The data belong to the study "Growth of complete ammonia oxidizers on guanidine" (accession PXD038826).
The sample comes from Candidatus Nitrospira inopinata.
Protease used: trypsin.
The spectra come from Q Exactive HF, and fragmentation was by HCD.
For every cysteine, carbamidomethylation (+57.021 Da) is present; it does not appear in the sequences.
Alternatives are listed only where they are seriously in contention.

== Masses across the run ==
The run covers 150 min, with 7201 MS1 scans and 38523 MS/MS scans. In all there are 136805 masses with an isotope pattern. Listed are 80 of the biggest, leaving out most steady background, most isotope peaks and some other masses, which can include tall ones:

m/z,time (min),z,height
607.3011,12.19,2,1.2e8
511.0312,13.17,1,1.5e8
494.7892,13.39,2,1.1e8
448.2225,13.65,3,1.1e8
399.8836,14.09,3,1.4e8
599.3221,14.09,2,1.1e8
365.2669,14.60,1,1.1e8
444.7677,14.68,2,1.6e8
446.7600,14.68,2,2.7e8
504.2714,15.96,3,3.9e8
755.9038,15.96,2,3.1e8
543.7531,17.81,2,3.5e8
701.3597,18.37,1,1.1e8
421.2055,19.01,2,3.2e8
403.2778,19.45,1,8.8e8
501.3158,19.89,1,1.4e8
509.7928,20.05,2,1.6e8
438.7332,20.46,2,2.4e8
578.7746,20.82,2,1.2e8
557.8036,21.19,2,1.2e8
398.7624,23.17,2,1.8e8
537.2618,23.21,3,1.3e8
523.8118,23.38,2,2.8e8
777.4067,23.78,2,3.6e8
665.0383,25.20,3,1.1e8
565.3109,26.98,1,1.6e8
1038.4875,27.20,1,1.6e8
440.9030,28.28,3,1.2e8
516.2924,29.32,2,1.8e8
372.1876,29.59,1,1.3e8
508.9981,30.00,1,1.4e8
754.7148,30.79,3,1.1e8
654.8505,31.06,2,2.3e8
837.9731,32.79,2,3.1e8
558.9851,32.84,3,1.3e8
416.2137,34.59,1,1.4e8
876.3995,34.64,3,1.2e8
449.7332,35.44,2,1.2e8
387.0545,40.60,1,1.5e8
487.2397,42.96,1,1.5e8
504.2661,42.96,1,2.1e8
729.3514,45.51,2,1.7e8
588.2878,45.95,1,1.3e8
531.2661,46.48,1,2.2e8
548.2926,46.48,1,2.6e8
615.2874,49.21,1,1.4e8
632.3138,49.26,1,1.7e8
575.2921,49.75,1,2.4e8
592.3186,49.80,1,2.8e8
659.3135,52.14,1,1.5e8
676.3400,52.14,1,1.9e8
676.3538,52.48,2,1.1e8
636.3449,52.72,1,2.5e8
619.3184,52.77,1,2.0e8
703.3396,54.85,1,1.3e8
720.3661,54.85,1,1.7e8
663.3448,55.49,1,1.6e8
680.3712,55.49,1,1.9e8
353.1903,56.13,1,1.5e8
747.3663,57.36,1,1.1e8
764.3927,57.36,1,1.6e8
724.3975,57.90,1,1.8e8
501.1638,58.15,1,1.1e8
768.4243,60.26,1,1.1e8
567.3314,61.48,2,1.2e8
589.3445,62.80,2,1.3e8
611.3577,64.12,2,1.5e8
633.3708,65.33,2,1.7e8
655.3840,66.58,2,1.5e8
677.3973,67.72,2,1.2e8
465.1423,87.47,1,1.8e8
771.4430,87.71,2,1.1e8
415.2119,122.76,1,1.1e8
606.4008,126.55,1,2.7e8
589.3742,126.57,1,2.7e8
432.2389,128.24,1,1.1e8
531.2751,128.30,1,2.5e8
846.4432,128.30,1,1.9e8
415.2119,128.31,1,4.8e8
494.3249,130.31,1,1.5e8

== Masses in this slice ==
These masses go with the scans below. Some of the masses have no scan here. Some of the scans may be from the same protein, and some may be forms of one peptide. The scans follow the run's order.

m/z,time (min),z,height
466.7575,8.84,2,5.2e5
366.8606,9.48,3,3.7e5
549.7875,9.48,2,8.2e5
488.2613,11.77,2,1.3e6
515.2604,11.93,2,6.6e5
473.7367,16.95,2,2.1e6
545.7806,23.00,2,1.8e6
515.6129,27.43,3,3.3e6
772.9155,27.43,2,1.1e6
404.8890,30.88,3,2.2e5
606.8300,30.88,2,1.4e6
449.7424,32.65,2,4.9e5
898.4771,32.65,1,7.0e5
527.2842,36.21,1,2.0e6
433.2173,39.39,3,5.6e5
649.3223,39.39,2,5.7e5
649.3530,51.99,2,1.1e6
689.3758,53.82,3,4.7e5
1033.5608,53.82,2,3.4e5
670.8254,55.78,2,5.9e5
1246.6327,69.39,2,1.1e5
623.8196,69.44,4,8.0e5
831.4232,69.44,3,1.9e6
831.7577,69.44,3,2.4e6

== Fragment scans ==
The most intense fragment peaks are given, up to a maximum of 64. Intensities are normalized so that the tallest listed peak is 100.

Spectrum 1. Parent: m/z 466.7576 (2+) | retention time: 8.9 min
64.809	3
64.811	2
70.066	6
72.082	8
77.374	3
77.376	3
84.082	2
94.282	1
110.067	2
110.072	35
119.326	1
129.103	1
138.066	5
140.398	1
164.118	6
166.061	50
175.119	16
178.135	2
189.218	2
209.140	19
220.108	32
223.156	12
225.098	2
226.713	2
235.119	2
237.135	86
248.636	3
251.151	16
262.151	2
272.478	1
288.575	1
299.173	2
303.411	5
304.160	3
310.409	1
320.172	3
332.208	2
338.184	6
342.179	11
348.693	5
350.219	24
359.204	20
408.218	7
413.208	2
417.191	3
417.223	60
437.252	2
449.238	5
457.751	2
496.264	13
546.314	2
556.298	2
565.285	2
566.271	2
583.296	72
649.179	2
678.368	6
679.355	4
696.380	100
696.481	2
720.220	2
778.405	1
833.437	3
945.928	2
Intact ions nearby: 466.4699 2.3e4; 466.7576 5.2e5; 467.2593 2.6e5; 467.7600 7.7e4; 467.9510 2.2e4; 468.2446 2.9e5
Fragment ions: [(70.066, "imm(P)"), (72.082, "imm(V)"), (110.072, "imm(H)"), (175.119, "y1"), (209.140, "a2"), (223.156, "internal HL-CO"), (225.098, "internal SH"), (235.119, "internal HP"), (237.135, "b2"), (248.636, "y4(2+)"), (251.151, "internal HL"), (262.151, "y2"), (320.172, "internal HLS-H2O"), (332.208, "b3-H2O"), (338.184, "internal HLS"), (342.179, "y3-NH3"), (348.693, "y6(2+)"), (350.219, "b3"), (359.204, "y3"), (408.218, "y7-H2O(2+)"), (417.223, "y7(2+)"), (437.252, "b4"), (457.751, "precursor-H2O(2+)"), (496.264, "y4"), (556.298, "b5-H2O"), (565.285, "y5-H2O"), (566.271, "y5-NH3"), (583.296, "y5"), (678.368, "y6-H2O"), (679.355, "y6-NH3"), (696.380, "y6"), (833.437, "y7")]
Candidates, best first:
1. VHLSHPSR (almost certain, 99%)
From: Putative Thiamine biosynthesis protein ThiS (NITINOP_0009, A0A0S4KPA0, Candidatus Nitrospira)

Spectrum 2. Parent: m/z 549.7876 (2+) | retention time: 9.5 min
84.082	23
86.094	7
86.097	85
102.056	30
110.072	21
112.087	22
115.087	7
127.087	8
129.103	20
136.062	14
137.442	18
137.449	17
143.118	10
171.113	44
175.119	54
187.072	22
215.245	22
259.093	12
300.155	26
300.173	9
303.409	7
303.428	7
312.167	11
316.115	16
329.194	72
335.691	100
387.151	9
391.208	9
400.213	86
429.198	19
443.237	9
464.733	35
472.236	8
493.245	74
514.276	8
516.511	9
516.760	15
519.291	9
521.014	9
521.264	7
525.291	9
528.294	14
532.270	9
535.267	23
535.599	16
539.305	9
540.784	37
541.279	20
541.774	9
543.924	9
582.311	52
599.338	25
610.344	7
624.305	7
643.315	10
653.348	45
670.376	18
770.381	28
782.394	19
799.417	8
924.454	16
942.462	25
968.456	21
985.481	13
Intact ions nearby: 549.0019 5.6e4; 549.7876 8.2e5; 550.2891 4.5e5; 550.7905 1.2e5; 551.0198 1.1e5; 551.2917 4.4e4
Fragment ions: [(86.097, "imm(L/I)"), (102.056, "imm(E)"), (112.087, "imm(R-NH3)"), (143.118, "a2"), (171.113, "b2"), (175.119, "y1"), (187.072, "internal GE"), (259.093, "internal EE"), (300.155, "b3"), (300.173, "y6(2+)"), (312.167, "y3-NH3"), (316.115, "internal GEE"), (329.194, "y3"), (335.691, "y7(2+)"), (387.151, "internal GEEA"), (391.208, "y8-H2O(2+)"), (400.213, "y8(2+)"), (429.198, "b4"), (464.733, "y9(2+)"), (493.245, "y10(2+)"), (525.291, "y5-NH3"), (540.784, "precursor-H2O(2+)"), (541.279, "precursor-NH3(2+)"), (582.311, "y6-NH3"), (599.338, "y6"), (653.348, "y7-NH3"), (670.376, "y7"), (770.381, "b8"), (782.394, "y8-NH3"), (799.417, "y8"), (924.454, "b10"), (968.456, "y10-NH3"), (985.481, "y10")]
Candidates, best first:
1. LGEEAGGRPGR (almost certain, 99%)
From: Formate--tetrahydrofolate ligase (fhs, A0A0S4KTH3, Candidatus Nitrospira)

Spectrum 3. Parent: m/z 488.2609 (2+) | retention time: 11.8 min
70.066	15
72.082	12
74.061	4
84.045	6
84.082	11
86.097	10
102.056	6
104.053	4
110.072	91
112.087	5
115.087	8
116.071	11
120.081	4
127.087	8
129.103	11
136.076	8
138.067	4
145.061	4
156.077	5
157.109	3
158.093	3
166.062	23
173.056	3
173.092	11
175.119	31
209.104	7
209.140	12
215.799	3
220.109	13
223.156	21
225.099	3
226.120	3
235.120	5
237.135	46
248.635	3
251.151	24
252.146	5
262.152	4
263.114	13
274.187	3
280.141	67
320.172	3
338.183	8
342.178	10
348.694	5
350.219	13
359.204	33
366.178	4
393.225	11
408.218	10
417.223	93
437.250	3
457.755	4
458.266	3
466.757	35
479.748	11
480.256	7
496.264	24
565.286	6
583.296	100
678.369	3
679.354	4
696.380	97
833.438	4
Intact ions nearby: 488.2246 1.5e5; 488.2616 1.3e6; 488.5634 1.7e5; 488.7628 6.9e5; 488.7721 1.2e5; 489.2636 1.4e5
Against scan 1, this peptide measures about 43.01 Da heavier. Recurring here: scan 1's y3, y4, y4(2+), y5, y6, y6(2+), y7 and y7(2+). Shifted by that mass: that scan's b2 to 280.141, b3 to 393.225, b4 to 480.256.
Fragment ions: [(70.066, "imm(P)"), (72.082, "imm(V)"), (86.097, "imm(L/I)"), (110.072, "imm(H)"), (112.087, "imm(R-NH3)"), (115.087, "a1"), (157.109, "y1-H2O"), (158.093, "y1-NH3"), (175.119, "y1"), (223.156, "internal HL-CO"), (225.099, "internal SH"), (235.120, "internal HP"), (248.635, "y4(2+)"), (251.151, "internal HL"), (252.146, "a2"), (262.152, "y2"), (280.141, "b2"), (320.172, "internal HLS-H2O"), (338.183, "internal HLS"), (342.178, "y3-NH3"), (348.694, "y6(2+)"), (359.204, "y3"), (393.225, "b3"), (408.218, "y7-H2O(2+)"), (417.223, "y7(2+)"), (479.748, "precursor-NH3(2+)"), (480.256, "b4"), (496.264, "y4"), (565.286, "y5-H2O"), (583.296, "y5"), (678.369, "y6-H2O"), (679.354, "y6-NH3"), (696.380, "y6"), (833.438, "y7")]
Candidates, best first:
1. [+43.0058]-VHLSHPSR (more likely than not, 75%)
2. none of these (less likely, 25%)
From: Putative Thiamine biosynthesis protein ThiS (NITINOP_0009, A0A0S4KPA0, Candidatus Nitrospira), if the peptide is right

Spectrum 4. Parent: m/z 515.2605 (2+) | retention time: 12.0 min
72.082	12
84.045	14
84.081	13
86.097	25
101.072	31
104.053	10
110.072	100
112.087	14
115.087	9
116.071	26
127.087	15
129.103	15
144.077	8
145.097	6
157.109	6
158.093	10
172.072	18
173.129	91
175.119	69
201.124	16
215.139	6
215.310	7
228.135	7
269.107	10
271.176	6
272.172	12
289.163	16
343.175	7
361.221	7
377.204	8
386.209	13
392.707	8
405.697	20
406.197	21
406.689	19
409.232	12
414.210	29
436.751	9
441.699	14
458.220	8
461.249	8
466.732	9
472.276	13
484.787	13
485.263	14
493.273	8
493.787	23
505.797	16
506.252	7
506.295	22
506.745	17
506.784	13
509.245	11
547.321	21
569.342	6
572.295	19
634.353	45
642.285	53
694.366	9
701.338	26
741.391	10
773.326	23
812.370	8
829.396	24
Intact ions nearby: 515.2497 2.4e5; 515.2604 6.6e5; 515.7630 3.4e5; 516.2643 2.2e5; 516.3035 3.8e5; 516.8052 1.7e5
Fragment ions: [(84.045, "imm(E-H2O)"), (86.097, "imm(L/I)"), (101.072, "imm(Q)"), (110.072, "imm(H)"), (112.087, "imm(R-NH3)"), (116.071, "y1"), (173.129, "a2"), (201.124, "b2"), (272.172, "y2"), (406.197, "y6-H2O(2+)"), (406.689, "y6-NH3(2+)"), (409.232, "y3"), (458.220, "b4"), (506.252, "precursor-H2O(2+)"), (506.745, "precursor-NH3(2+)"), (572.295, "y4"), (701.338, "y5"), (812.370, "y6-NH3"), (829.396, "y6")]
Candidates, best first:
1. SLQEYHRP (almost certain, 99%)
From: Carbamoyl phosphate synthase large chain (carB, A0A0S4KX98, Candidatus Nitrospira)

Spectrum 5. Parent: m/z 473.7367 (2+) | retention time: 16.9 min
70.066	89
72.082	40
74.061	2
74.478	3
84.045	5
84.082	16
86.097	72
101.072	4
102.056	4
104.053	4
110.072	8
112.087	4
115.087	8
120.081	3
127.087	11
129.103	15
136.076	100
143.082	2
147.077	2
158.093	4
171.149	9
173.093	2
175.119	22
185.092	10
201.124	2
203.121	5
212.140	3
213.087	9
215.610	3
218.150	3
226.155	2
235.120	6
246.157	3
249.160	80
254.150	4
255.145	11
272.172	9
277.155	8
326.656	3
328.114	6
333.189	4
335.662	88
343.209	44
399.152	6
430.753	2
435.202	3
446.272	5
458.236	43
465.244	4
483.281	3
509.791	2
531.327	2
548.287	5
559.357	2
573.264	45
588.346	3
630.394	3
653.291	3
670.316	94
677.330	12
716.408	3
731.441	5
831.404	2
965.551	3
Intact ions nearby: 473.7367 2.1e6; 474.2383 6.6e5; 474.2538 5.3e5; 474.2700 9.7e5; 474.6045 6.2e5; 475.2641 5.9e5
Fragment ions: [(70.066, "imm(P)"), (86.097, "imm(L/I)"), (112.087, "imm(R-NH3)"), (136.076, "imm(Y)"), (158.093, "y1-NH3"), (175.119, "y1"), (185.092, "internal PD-CO"), (213.087, "internal PD"), (249.160, "a2"), (255.145, "y2-NH3"), (272.172, "y2"), (277.155, "b2"), (326.656, "y6-H2O(2+)"), (328.114, "internal PDD"), (335.662, "y6(2+)"), (343.209, "y3"), (399.152, "internal PDDA"), (458.236, "y4"), (573.264, "y5"), (653.291, "y6-NH3"), (670.316, "y6")]
Candidates, best first:
1. LYPDDAPR (almost certain, 99%)
From: Peptidyl-prolyl cis-trans isomerase (ppiC, A0A0S4KUQ0, Candidatus Nitrospira)
Likely also present: VVEQPHTVATAIR, charge 3, m/z 474.27; its peaks: y5 531.327, y6 630.394, y7 731.441, y9 965.551

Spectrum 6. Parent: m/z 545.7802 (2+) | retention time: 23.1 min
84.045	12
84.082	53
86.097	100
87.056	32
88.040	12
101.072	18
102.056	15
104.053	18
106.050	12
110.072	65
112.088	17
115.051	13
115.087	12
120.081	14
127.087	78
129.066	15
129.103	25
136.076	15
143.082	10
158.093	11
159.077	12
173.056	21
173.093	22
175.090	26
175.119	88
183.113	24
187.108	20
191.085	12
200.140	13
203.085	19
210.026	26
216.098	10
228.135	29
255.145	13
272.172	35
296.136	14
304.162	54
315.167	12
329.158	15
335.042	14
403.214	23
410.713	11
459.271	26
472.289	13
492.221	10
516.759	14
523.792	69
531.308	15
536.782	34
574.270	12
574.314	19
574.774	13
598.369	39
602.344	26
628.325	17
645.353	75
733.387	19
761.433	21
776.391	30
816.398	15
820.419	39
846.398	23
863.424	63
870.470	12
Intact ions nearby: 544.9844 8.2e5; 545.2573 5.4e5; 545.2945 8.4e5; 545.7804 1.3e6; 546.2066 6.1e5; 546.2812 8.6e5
Fragment ions: [(101.072, "a2"), (104.053, "imm(M)"), (112.088, "imm(R-NH3)"), (129.066, "b2"), (158.093, "y1-NH3"), (175.119, "y1"), (200.140, "a3"), (228.135, "b3"), (255.145, "y2-NH3"), (272.172, "y2"), (315.167, "b4"), (403.214, "y3"), (574.314, "y4"), (628.325, "y5-NH3"), (645.353, "y5"), (776.391, "y6"), (846.398, "y7-NH3"), (863.424, "y7")]
Candidates, best first:
1. GAVSMAK[+43.0058]MPR (highly likely, 90%)
From: Peptidyl-prolyl cis-trans isomerase (ppiC, A0A0S4KUQ0, Candidatus Nitrospira)

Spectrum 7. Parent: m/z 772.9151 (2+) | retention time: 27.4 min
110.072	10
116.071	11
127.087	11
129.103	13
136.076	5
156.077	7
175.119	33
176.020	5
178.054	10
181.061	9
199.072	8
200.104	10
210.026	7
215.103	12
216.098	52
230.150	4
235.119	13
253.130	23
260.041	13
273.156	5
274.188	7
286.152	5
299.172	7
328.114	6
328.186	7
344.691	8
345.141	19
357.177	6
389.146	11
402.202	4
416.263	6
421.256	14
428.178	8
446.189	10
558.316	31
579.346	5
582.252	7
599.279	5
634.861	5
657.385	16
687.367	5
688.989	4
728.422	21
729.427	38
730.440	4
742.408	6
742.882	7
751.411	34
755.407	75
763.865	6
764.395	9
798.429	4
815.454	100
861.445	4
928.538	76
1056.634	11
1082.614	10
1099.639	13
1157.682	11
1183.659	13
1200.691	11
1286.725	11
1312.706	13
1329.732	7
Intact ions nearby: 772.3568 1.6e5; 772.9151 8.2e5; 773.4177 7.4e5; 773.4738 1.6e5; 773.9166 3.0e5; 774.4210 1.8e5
Fragment ions: [(110.072, "imm(H)"), (175.119, "y1"), (199.072, "b2-NH3"), (216.098, "b2"), (273.156, "internal TK[+43.0058]"), (274.188, "y2"), (328.114, "b3-NH3"), (345.141, "b3"), (357.177, "b6-NH3(2+)"), (402.202, "internal ETK[+43.0058]"), (421.256, "y3"), (428.178, "b4-H2O"), (446.189, "b4"), (558.316, "y4"), (599.279, "b5-H2O"), (657.385, "y5"), (728.422, "y6"), (764.395, "precursor-NH3(2+)"), (798.429, "y7-NH3"), (815.454, "y7"), (928.538, "y8"), (1082.614, "y9-NH3"), (1099.639, "y9"), (1183.659, "y10-NH3"), (1200.691, "y10"), (1312.706, "y11-NH3"), (1329.732, "y11")]
Candidates, best first:
1. SQETK[+43.0058]ISAVHFVR (highly likely, 90%)
From: DUF3501 domain-containing protein (NITINOP_0532, A0A0S4KT24, Candidatus Nitrospira)

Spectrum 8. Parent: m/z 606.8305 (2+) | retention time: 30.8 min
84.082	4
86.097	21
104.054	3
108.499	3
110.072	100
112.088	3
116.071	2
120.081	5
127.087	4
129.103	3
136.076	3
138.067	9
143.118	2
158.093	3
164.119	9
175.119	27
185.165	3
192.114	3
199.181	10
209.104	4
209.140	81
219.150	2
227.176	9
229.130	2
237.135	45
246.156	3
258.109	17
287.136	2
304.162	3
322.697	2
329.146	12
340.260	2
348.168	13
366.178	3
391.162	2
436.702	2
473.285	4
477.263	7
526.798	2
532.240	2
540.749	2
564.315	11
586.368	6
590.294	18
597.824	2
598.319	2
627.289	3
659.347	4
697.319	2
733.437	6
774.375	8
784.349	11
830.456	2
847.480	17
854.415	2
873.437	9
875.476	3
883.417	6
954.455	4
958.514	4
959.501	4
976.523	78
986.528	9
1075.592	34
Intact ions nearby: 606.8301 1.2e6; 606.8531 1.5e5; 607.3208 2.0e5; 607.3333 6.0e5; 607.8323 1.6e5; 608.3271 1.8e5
Fragment ions: [(86.097, "imm(L/I)"), (110.072, "imm(H)"), (112.088, "imm(R-NH3)"), (120.081, "imm(F)"), (158.093, "y1-NH3"), (175.119, "y1"), (209.140, "a2"), (229.130, "y2-NH3"), (237.135, "b2"), (246.156, "y2"), (348.168, "b3-H2O"), (366.178, "b3"), (391.162, "internal ENF"), (473.285, "y4"), (586.368, "y5"), (597.824, "precursor-H2O(2+)"), (598.319, "precursor-NH3(2+)"), (627.289, "b5"), (733.437, "y6"), (830.456, "y7-NH3"), (847.480, "y7"), (854.415, "b7"), (958.514, "y8-H2O"), (959.501, "y8-NH3"), (976.523, "y8"), (1075.592, "y9")]
Candidates, best first:
1. HVENFLNLAR (almost certain, 99%)
From: Peptidyl-prolyl cis-trans isomerase (ppiC, A0A0S4KUQ0, Candidatus Nitrospira)

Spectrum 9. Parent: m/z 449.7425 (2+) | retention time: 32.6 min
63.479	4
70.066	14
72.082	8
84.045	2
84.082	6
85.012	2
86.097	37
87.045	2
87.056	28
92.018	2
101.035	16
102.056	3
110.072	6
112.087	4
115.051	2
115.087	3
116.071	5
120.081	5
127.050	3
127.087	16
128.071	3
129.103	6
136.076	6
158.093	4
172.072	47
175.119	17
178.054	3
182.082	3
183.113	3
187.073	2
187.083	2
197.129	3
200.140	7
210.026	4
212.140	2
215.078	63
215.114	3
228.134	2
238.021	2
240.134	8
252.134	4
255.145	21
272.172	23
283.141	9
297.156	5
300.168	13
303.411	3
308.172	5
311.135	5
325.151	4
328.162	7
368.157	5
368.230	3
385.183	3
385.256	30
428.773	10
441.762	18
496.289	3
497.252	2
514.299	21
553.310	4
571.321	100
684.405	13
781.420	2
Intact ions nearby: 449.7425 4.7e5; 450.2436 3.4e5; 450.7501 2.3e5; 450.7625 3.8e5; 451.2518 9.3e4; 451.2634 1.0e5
Fragment ions: [(70.066, "imm(P)"), (84.045, "imm(E-H2O)"), (86.097, "imm(L/I)"), (87.056, "imm(N)"), (101.035, "b1"), (102.056, "imm(E)"), (112.087, "imm(R-NH3)"), (158.093, "y1-NH3"), (175.119, "y1"), (187.073, "internal GE"), (187.083, "a2"), (200.140, "internal NL-CO"), (215.078, "b2"), (228.134, "internal NL"), (255.145, "y2-NH3"), (272.172, "y2"), (300.168, "a3"), (311.135, "b3-NH3"), (328.162, "b3"), (368.157, "b4-NH3"), (368.230, "y3-NH3"), (385.183, "b4"), (385.256, "y3"), (496.289, "y4-H2O"), (514.299, "y4"), (553.310, "y5-H2O"), (571.321, "y5"), (684.405, "y6"), (781.420, "y7-NH3")]
Candidates, best first:
1. [+43.0058]-GNLGELPR (highly likely, 90%)
From: SnoaL-like domain-containing protein (NITINOP_0611, A0A0S4KVE0, Candidatus Nitrospira)

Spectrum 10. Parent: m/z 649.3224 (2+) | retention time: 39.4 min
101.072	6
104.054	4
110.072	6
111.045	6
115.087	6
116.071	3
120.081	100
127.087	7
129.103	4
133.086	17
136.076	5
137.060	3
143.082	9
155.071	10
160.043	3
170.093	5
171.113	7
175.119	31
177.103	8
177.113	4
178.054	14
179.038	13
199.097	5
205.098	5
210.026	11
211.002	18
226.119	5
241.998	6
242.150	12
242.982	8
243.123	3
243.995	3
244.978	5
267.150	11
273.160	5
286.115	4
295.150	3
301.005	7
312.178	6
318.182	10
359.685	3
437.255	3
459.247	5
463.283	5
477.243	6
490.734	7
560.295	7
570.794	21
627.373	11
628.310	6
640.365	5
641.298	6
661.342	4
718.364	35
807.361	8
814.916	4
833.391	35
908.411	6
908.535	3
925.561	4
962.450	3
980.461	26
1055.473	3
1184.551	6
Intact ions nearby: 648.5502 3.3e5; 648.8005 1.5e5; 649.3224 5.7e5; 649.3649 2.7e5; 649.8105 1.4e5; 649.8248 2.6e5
Fragment ions: [(110.072, "imm(H)"), (120.081, "imm(F)"), (171.113, "b2"), (175.119, "y1"), (177.103, "internal GF-CO"), (205.098, "internal GF"), (295.150, "y2-NH3"), (312.178, "y2"), (318.182, "b3"), (359.685, "y6(2+)"), (459.247, "y3"), (490.734, "y8(2+)"), (560.295, "y4"), (661.342, "y5"), (718.364, "y6"), (833.391, "y7"), (962.450, "y8-H2O"), (980.461, "y8"), (1184.551, "y10")]
Candidates, best first:
1. LGFFDGTTFHR (almost certain, 99%)
From: Peptidyl-prolyl cis-trans isomerase (ppiC, A0A0S4KUQ0, Candidatus Nitrospira)

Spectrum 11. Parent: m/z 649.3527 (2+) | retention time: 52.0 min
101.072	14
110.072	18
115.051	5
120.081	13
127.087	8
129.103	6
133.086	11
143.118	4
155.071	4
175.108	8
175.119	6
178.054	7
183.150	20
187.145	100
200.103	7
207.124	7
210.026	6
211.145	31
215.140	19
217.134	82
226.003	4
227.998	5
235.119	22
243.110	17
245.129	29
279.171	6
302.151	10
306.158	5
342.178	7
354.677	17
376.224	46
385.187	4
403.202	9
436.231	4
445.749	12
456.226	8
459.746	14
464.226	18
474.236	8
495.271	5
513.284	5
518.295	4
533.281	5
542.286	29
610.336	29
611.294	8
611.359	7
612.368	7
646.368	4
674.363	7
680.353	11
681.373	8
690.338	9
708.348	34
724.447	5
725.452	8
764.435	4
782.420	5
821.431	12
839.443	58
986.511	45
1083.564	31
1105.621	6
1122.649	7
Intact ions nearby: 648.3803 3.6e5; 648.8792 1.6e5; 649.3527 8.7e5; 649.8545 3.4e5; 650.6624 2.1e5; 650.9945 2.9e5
Fragment ions: [(110.072, "imm(H)"), (120.081, "imm(F)"), (183.150, "internal LP-CO"), (187.145, "a2"), (207.124, "internal PH-CO"), (211.145, "internal LP"), (215.140, "b2"), (217.134, "internal PF-CO"), (235.119, "internal PH"), (245.129, "internal PF"), (279.171, "y2"), (302.151, "internal PFG"), (306.158, "internal APH"), (376.224, "y3"), (474.236, "internal PFGTA"), (495.271, "y4-H2O"), (513.284, "y4"), (533.281, "y10-H2O(2+)"), (542.286, "y10(2+)"), (610.336, "y5"), (681.373, "y6"), (782.420, "y7"), (821.431, "y8-H2O"), (839.443, "y8"), (986.511, "y9"), (1083.564, "y10")]
Candidates, best first:
1. TLPFGTAPHPLF (almost certain, 99%)
From: SnoaL-like domain-containing protein (NITINOP_0611, A0A0S4KVE0, Candidatus Nitrospira)

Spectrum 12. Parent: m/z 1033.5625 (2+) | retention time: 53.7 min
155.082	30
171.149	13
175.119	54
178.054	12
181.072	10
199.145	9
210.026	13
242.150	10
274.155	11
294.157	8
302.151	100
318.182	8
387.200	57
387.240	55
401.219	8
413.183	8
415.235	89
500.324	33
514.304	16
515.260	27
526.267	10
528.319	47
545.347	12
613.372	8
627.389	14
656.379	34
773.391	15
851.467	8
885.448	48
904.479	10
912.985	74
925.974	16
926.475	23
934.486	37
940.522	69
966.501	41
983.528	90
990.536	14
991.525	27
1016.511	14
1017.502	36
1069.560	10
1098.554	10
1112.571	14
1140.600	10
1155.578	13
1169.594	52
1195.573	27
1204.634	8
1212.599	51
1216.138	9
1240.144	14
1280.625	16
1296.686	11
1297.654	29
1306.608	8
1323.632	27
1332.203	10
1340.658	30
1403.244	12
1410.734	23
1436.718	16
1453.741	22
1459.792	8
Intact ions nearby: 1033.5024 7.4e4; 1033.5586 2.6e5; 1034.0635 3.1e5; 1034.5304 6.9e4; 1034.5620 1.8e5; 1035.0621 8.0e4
Fragment ions: [(171.149, "a2"), (175.119, "y1"), (199.145, "b2"), (302.151, "internal PGF"), (318.182, "internal GFL"), (387.200, "y3"), (401.219, "internal VPGF"), (415.235, "internal PGFL"), (515.260, "y4"), (528.319, "internal PGFLL"), (613.372, "b6"), (656.379, "internal PGFLLQ"), (773.391, "y6"), (925.974, "y17-NH3(2+)"), (926.475, "y17-NH3(2+) 13C"), (934.486, "y17(2+)"), (966.501, "y8-NH3"), (983.528, "y8"), (1098.554, "y9"), (1155.578, "y10"), (1195.573, "y11-NH3"), (1212.599, "y11"), (1323.632, "y12-NH3"), (1340.658, "y12"), (1436.718, "y13-NH3"), (1453.741, "y13")]
Candidates, best first:
1. VVPGFLLQGGDPLSK[+43.0058]QPDR (highly likely, 85%)
2. none of these (less likely, 15%)
From: Peptidyl-prolyl cis-trans isomerase (ppiC, A0A0S4KUQ0, Candidatus Nitrospira)

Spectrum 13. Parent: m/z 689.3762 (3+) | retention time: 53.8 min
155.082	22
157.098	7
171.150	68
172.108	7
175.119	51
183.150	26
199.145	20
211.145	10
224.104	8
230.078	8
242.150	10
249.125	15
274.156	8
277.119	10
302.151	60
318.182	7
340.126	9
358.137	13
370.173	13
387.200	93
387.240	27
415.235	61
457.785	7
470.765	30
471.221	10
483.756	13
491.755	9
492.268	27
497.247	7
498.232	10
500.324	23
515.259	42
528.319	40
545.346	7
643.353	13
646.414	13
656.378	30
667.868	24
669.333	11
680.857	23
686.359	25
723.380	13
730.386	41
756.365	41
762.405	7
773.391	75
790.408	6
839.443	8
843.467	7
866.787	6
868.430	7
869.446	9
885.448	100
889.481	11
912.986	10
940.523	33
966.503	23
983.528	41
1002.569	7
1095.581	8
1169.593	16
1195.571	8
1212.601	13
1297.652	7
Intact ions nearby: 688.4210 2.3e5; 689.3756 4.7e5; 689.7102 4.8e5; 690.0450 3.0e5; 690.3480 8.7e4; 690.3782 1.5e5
The same neutral mass and time as scan 12, whose b2, y3, y4, y6, y8 and y11 recur. So this is probably the same peptide, though this scan can't settle it alone.
Fragment ions: none made
Candidates, best first: no reliable match

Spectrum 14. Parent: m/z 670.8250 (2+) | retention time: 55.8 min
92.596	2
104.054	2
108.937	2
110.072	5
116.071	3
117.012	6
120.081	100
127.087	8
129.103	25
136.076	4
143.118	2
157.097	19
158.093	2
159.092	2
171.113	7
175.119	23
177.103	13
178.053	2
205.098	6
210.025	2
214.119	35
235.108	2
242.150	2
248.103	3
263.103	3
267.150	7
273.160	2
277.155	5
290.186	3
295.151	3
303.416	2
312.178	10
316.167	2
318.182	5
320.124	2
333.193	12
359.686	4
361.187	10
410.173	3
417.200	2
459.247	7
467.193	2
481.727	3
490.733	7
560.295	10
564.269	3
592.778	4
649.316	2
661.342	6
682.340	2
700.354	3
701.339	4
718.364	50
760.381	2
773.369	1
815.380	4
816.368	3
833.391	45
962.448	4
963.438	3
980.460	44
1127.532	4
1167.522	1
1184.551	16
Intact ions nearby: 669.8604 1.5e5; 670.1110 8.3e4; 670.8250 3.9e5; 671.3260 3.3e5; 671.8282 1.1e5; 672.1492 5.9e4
Against scan 10, this peptide measures about 43.01 Da heavier. Recurring here: that scan's y4, y5, y6, y6(2+), y7, y8, y8(2+) and y10. Shifted by that mass: that scan's b2 to 214.119, b3 to 361.187.
Fragment ions: [(110.072, "imm(H)"), (120.081, "imm(F)"), (129.103, "a1"), (157.097, "b1"), (158.093, "y1-NH3"), (175.119, "y1"), (177.103, "internal GF-CO"), (205.098, "internal GF"), (214.119, "b2"), (235.108, "internal FD-CO"), (263.103, "internal FD"), (295.151, "y2-NH3"), (312.178, "y2"), (320.124, "internal FDG"), (333.193, "a3"), (359.686, "y6(2+)"), (361.187, "b3"), (410.173, "internal FFD"), (417.200, "y7(2+)"), (459.247, "y3"), (467.193, "internal GFFD"), (481.727, "y8-H2O(2+)"), (490.733, "y8(2+)"), (560.295, "y4"), (564.269, "y9(2+)"), (592.778, "y10(2+)"), (661.342, "y5"), (700.354, "y6-H2O"), (701.339, "y6-NH3"), (718.364, "y6"), (815.380, "y7-H2O"), (816.368, "y7-NH3"), (833.391, "y7"), (962.448, "y8-H2O"), (963.438, "y8-NH3"), (980.460, "y8"), (1127.532, "y9"), (1167.522, "y10-NH3"), (1184.551, "y10")]
Candidates, best first:
1. [+43.0058]-LGFFDGTTFHR (highly likely, 90%)
From: Peptidyl-prolyl cis-trans isomerase (ppiC, A0A0S4KUQ0, Candidatus Nitrospira)

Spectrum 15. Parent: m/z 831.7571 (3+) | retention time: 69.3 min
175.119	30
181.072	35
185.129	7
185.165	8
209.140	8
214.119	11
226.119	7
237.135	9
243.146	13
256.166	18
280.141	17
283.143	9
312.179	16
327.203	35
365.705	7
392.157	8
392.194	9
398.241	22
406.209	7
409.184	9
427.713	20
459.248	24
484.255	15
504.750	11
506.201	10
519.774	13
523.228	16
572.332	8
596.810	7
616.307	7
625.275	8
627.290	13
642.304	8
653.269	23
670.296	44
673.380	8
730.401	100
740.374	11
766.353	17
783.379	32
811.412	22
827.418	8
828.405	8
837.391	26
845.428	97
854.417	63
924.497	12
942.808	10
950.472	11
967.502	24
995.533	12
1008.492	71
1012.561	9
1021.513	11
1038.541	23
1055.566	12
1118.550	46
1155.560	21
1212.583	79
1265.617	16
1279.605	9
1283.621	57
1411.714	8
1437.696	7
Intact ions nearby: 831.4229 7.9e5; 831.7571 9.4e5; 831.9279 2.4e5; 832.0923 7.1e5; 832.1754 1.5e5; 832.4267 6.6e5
Fragment ions: [(175.119, "y1"), (209.140, "a2"), (237.135, "b2"), (312.179, "y2"), (427.713, "b7(2+)"), (459.248, "y3"), (484.255, "b8(2+)"), (519.774, "b9(2+)"), (627.290, "b5"), (740.374, "b6"), (837.391, "b7-NH3"), (854.417, "b7"), (950.472, "b8-NH3"), (967.502, "b8"), (1021.513, "b9-NH3"), (1038.541, "b9")]
Candidates, best first:
1. HVENFLNLARLGFFDGTTFHR isolated at M+2 (highly likely, 85%)
2. none of these (less likely, 15%)
From: Peptidyl-prolyl cis-trans isomerase (ppiC, A0A0S4KUQ0, Candidatus Nitrospira)

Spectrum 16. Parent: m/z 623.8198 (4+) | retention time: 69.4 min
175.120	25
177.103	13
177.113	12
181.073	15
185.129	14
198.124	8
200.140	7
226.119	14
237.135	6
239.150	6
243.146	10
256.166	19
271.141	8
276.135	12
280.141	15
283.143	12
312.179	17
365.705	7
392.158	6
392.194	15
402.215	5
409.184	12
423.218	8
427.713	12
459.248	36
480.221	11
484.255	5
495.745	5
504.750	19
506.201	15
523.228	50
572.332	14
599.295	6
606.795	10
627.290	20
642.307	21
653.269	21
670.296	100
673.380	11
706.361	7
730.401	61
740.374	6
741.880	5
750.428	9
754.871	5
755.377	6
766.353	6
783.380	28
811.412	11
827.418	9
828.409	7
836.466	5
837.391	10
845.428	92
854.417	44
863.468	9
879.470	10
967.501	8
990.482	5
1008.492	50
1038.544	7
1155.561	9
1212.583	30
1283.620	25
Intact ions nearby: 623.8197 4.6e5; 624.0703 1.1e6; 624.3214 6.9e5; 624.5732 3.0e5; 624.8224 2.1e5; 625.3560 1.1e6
Fragment ions: [(175.120, "y1"), (237.135, "b2"), (312.179, "y2"), (427.713, "b7(2+)"), (459.248, "y3"), (480.221, "b4"), (484.255, "b8(2+)"), (599.295, "a5"), (627.290, "b5"), (740.374, "b6"), (837.391, "b7-NH3"), (854.417, "b7"), (967.501, "b8"), (1038.544, "b9")]
Candidates, best first:
1. HVENFLNLARLGFFDGTTFHR isolated at M+1 (highly likely, 90%)
From: Peptidyl-prolyl cis-trans isomerase (ppiC, A0A0S4KUQ0, Candidatus Nitrospira)

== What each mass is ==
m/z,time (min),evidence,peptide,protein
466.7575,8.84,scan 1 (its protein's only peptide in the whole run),VHLSHPSR,Putative Thiamine biosynthesis protein ThiS (A0A0S4KPA0) (rests on one peptide)
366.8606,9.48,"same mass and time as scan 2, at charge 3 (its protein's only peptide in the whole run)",LGEEAGGRPGR,fhs (rests on one peptide)
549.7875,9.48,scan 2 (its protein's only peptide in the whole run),LGEEAGGRPGR,fhs (rests on one peptide)
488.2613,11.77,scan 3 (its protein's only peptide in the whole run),[+43.0058]-VHLSHPSR (uncertain),"Putative Thiamine biosynthesis protein ThiS (A0A0S4KPA0), if the peptide is right (rests on one peptide)"
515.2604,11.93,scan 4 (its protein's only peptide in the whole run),SLQEYHRP,carB (rests on one peptide)
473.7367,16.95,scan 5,LYPDDAPR,ppiC
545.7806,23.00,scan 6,GAVSMAK[+43.0058]MPR,ppiC
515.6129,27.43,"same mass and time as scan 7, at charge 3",SQETK[+43.0058]ISAVHFVR,DUF3501 domain-containing protein (A0A0S4KT24)
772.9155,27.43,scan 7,SQETK[+43.0058]ISAVHFVR,DUF3501 domain-containing protein (A0A0S4KT24)
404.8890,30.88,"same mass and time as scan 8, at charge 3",HVENFLNLAR,ppiC
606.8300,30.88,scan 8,HVENFLNLAR,ppiC
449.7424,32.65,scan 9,[+43.0058]-GNLGELPR,SnoaL-like domain-containing protein (A0A0S4KVE0)
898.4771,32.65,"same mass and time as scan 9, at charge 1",[+43.0058]-GNLGELPR,SnoaL-like domain-containing protein (A0A0S4KVE0)
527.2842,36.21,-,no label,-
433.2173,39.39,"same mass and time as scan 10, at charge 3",LGFFDGTTFHR,ppiC
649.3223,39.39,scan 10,LGFFDGTTFHR,ppiC
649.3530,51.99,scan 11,TLPFGTAPHPLF,SnoaL-like domain-containing protein (A0A0S4KVE0)
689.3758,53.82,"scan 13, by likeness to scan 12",VVPGFLLQGGDPLSK[+43.0058]QPDR,ppiC
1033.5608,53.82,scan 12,VVPGFLLQGGDPLSK[+43.0058]QPDR,ppiC
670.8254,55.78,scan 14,[+43.0058]-LGFFDGTTFHR,ppiC
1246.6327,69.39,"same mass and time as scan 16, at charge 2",HVENFLNLARLGFFDGTTFHR isolated at M+1,ppiC
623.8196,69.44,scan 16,HVENFLNLARLGFFDGTTFHR isolated at M+1,ppiC
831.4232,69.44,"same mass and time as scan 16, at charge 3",HVENFLNLARLGFFDGTTFHR isolated at M+1,ppiC
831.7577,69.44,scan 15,HVENFLNLARLGFFDGTTFHR isolated at M+2,ppiC

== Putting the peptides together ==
- Scans 5, 6, 8, 10, 12, 14, 15 and 16: 6 peptides of Peptidyl-prolyl cis-trans isomerase (ppiC, A0A0S4KUQ0, Candidatus Nitrospira). These scans cover residues 25-72 and 96-105 of its 173 residues.
- Scans 9 and 11: 2 peptides of SnoaL-like domain-containing protein (NITINOP_0611, A0A0S4KVE0, Candidatus Nitrospira). These scans cover residues 162-181 of its 181 residues.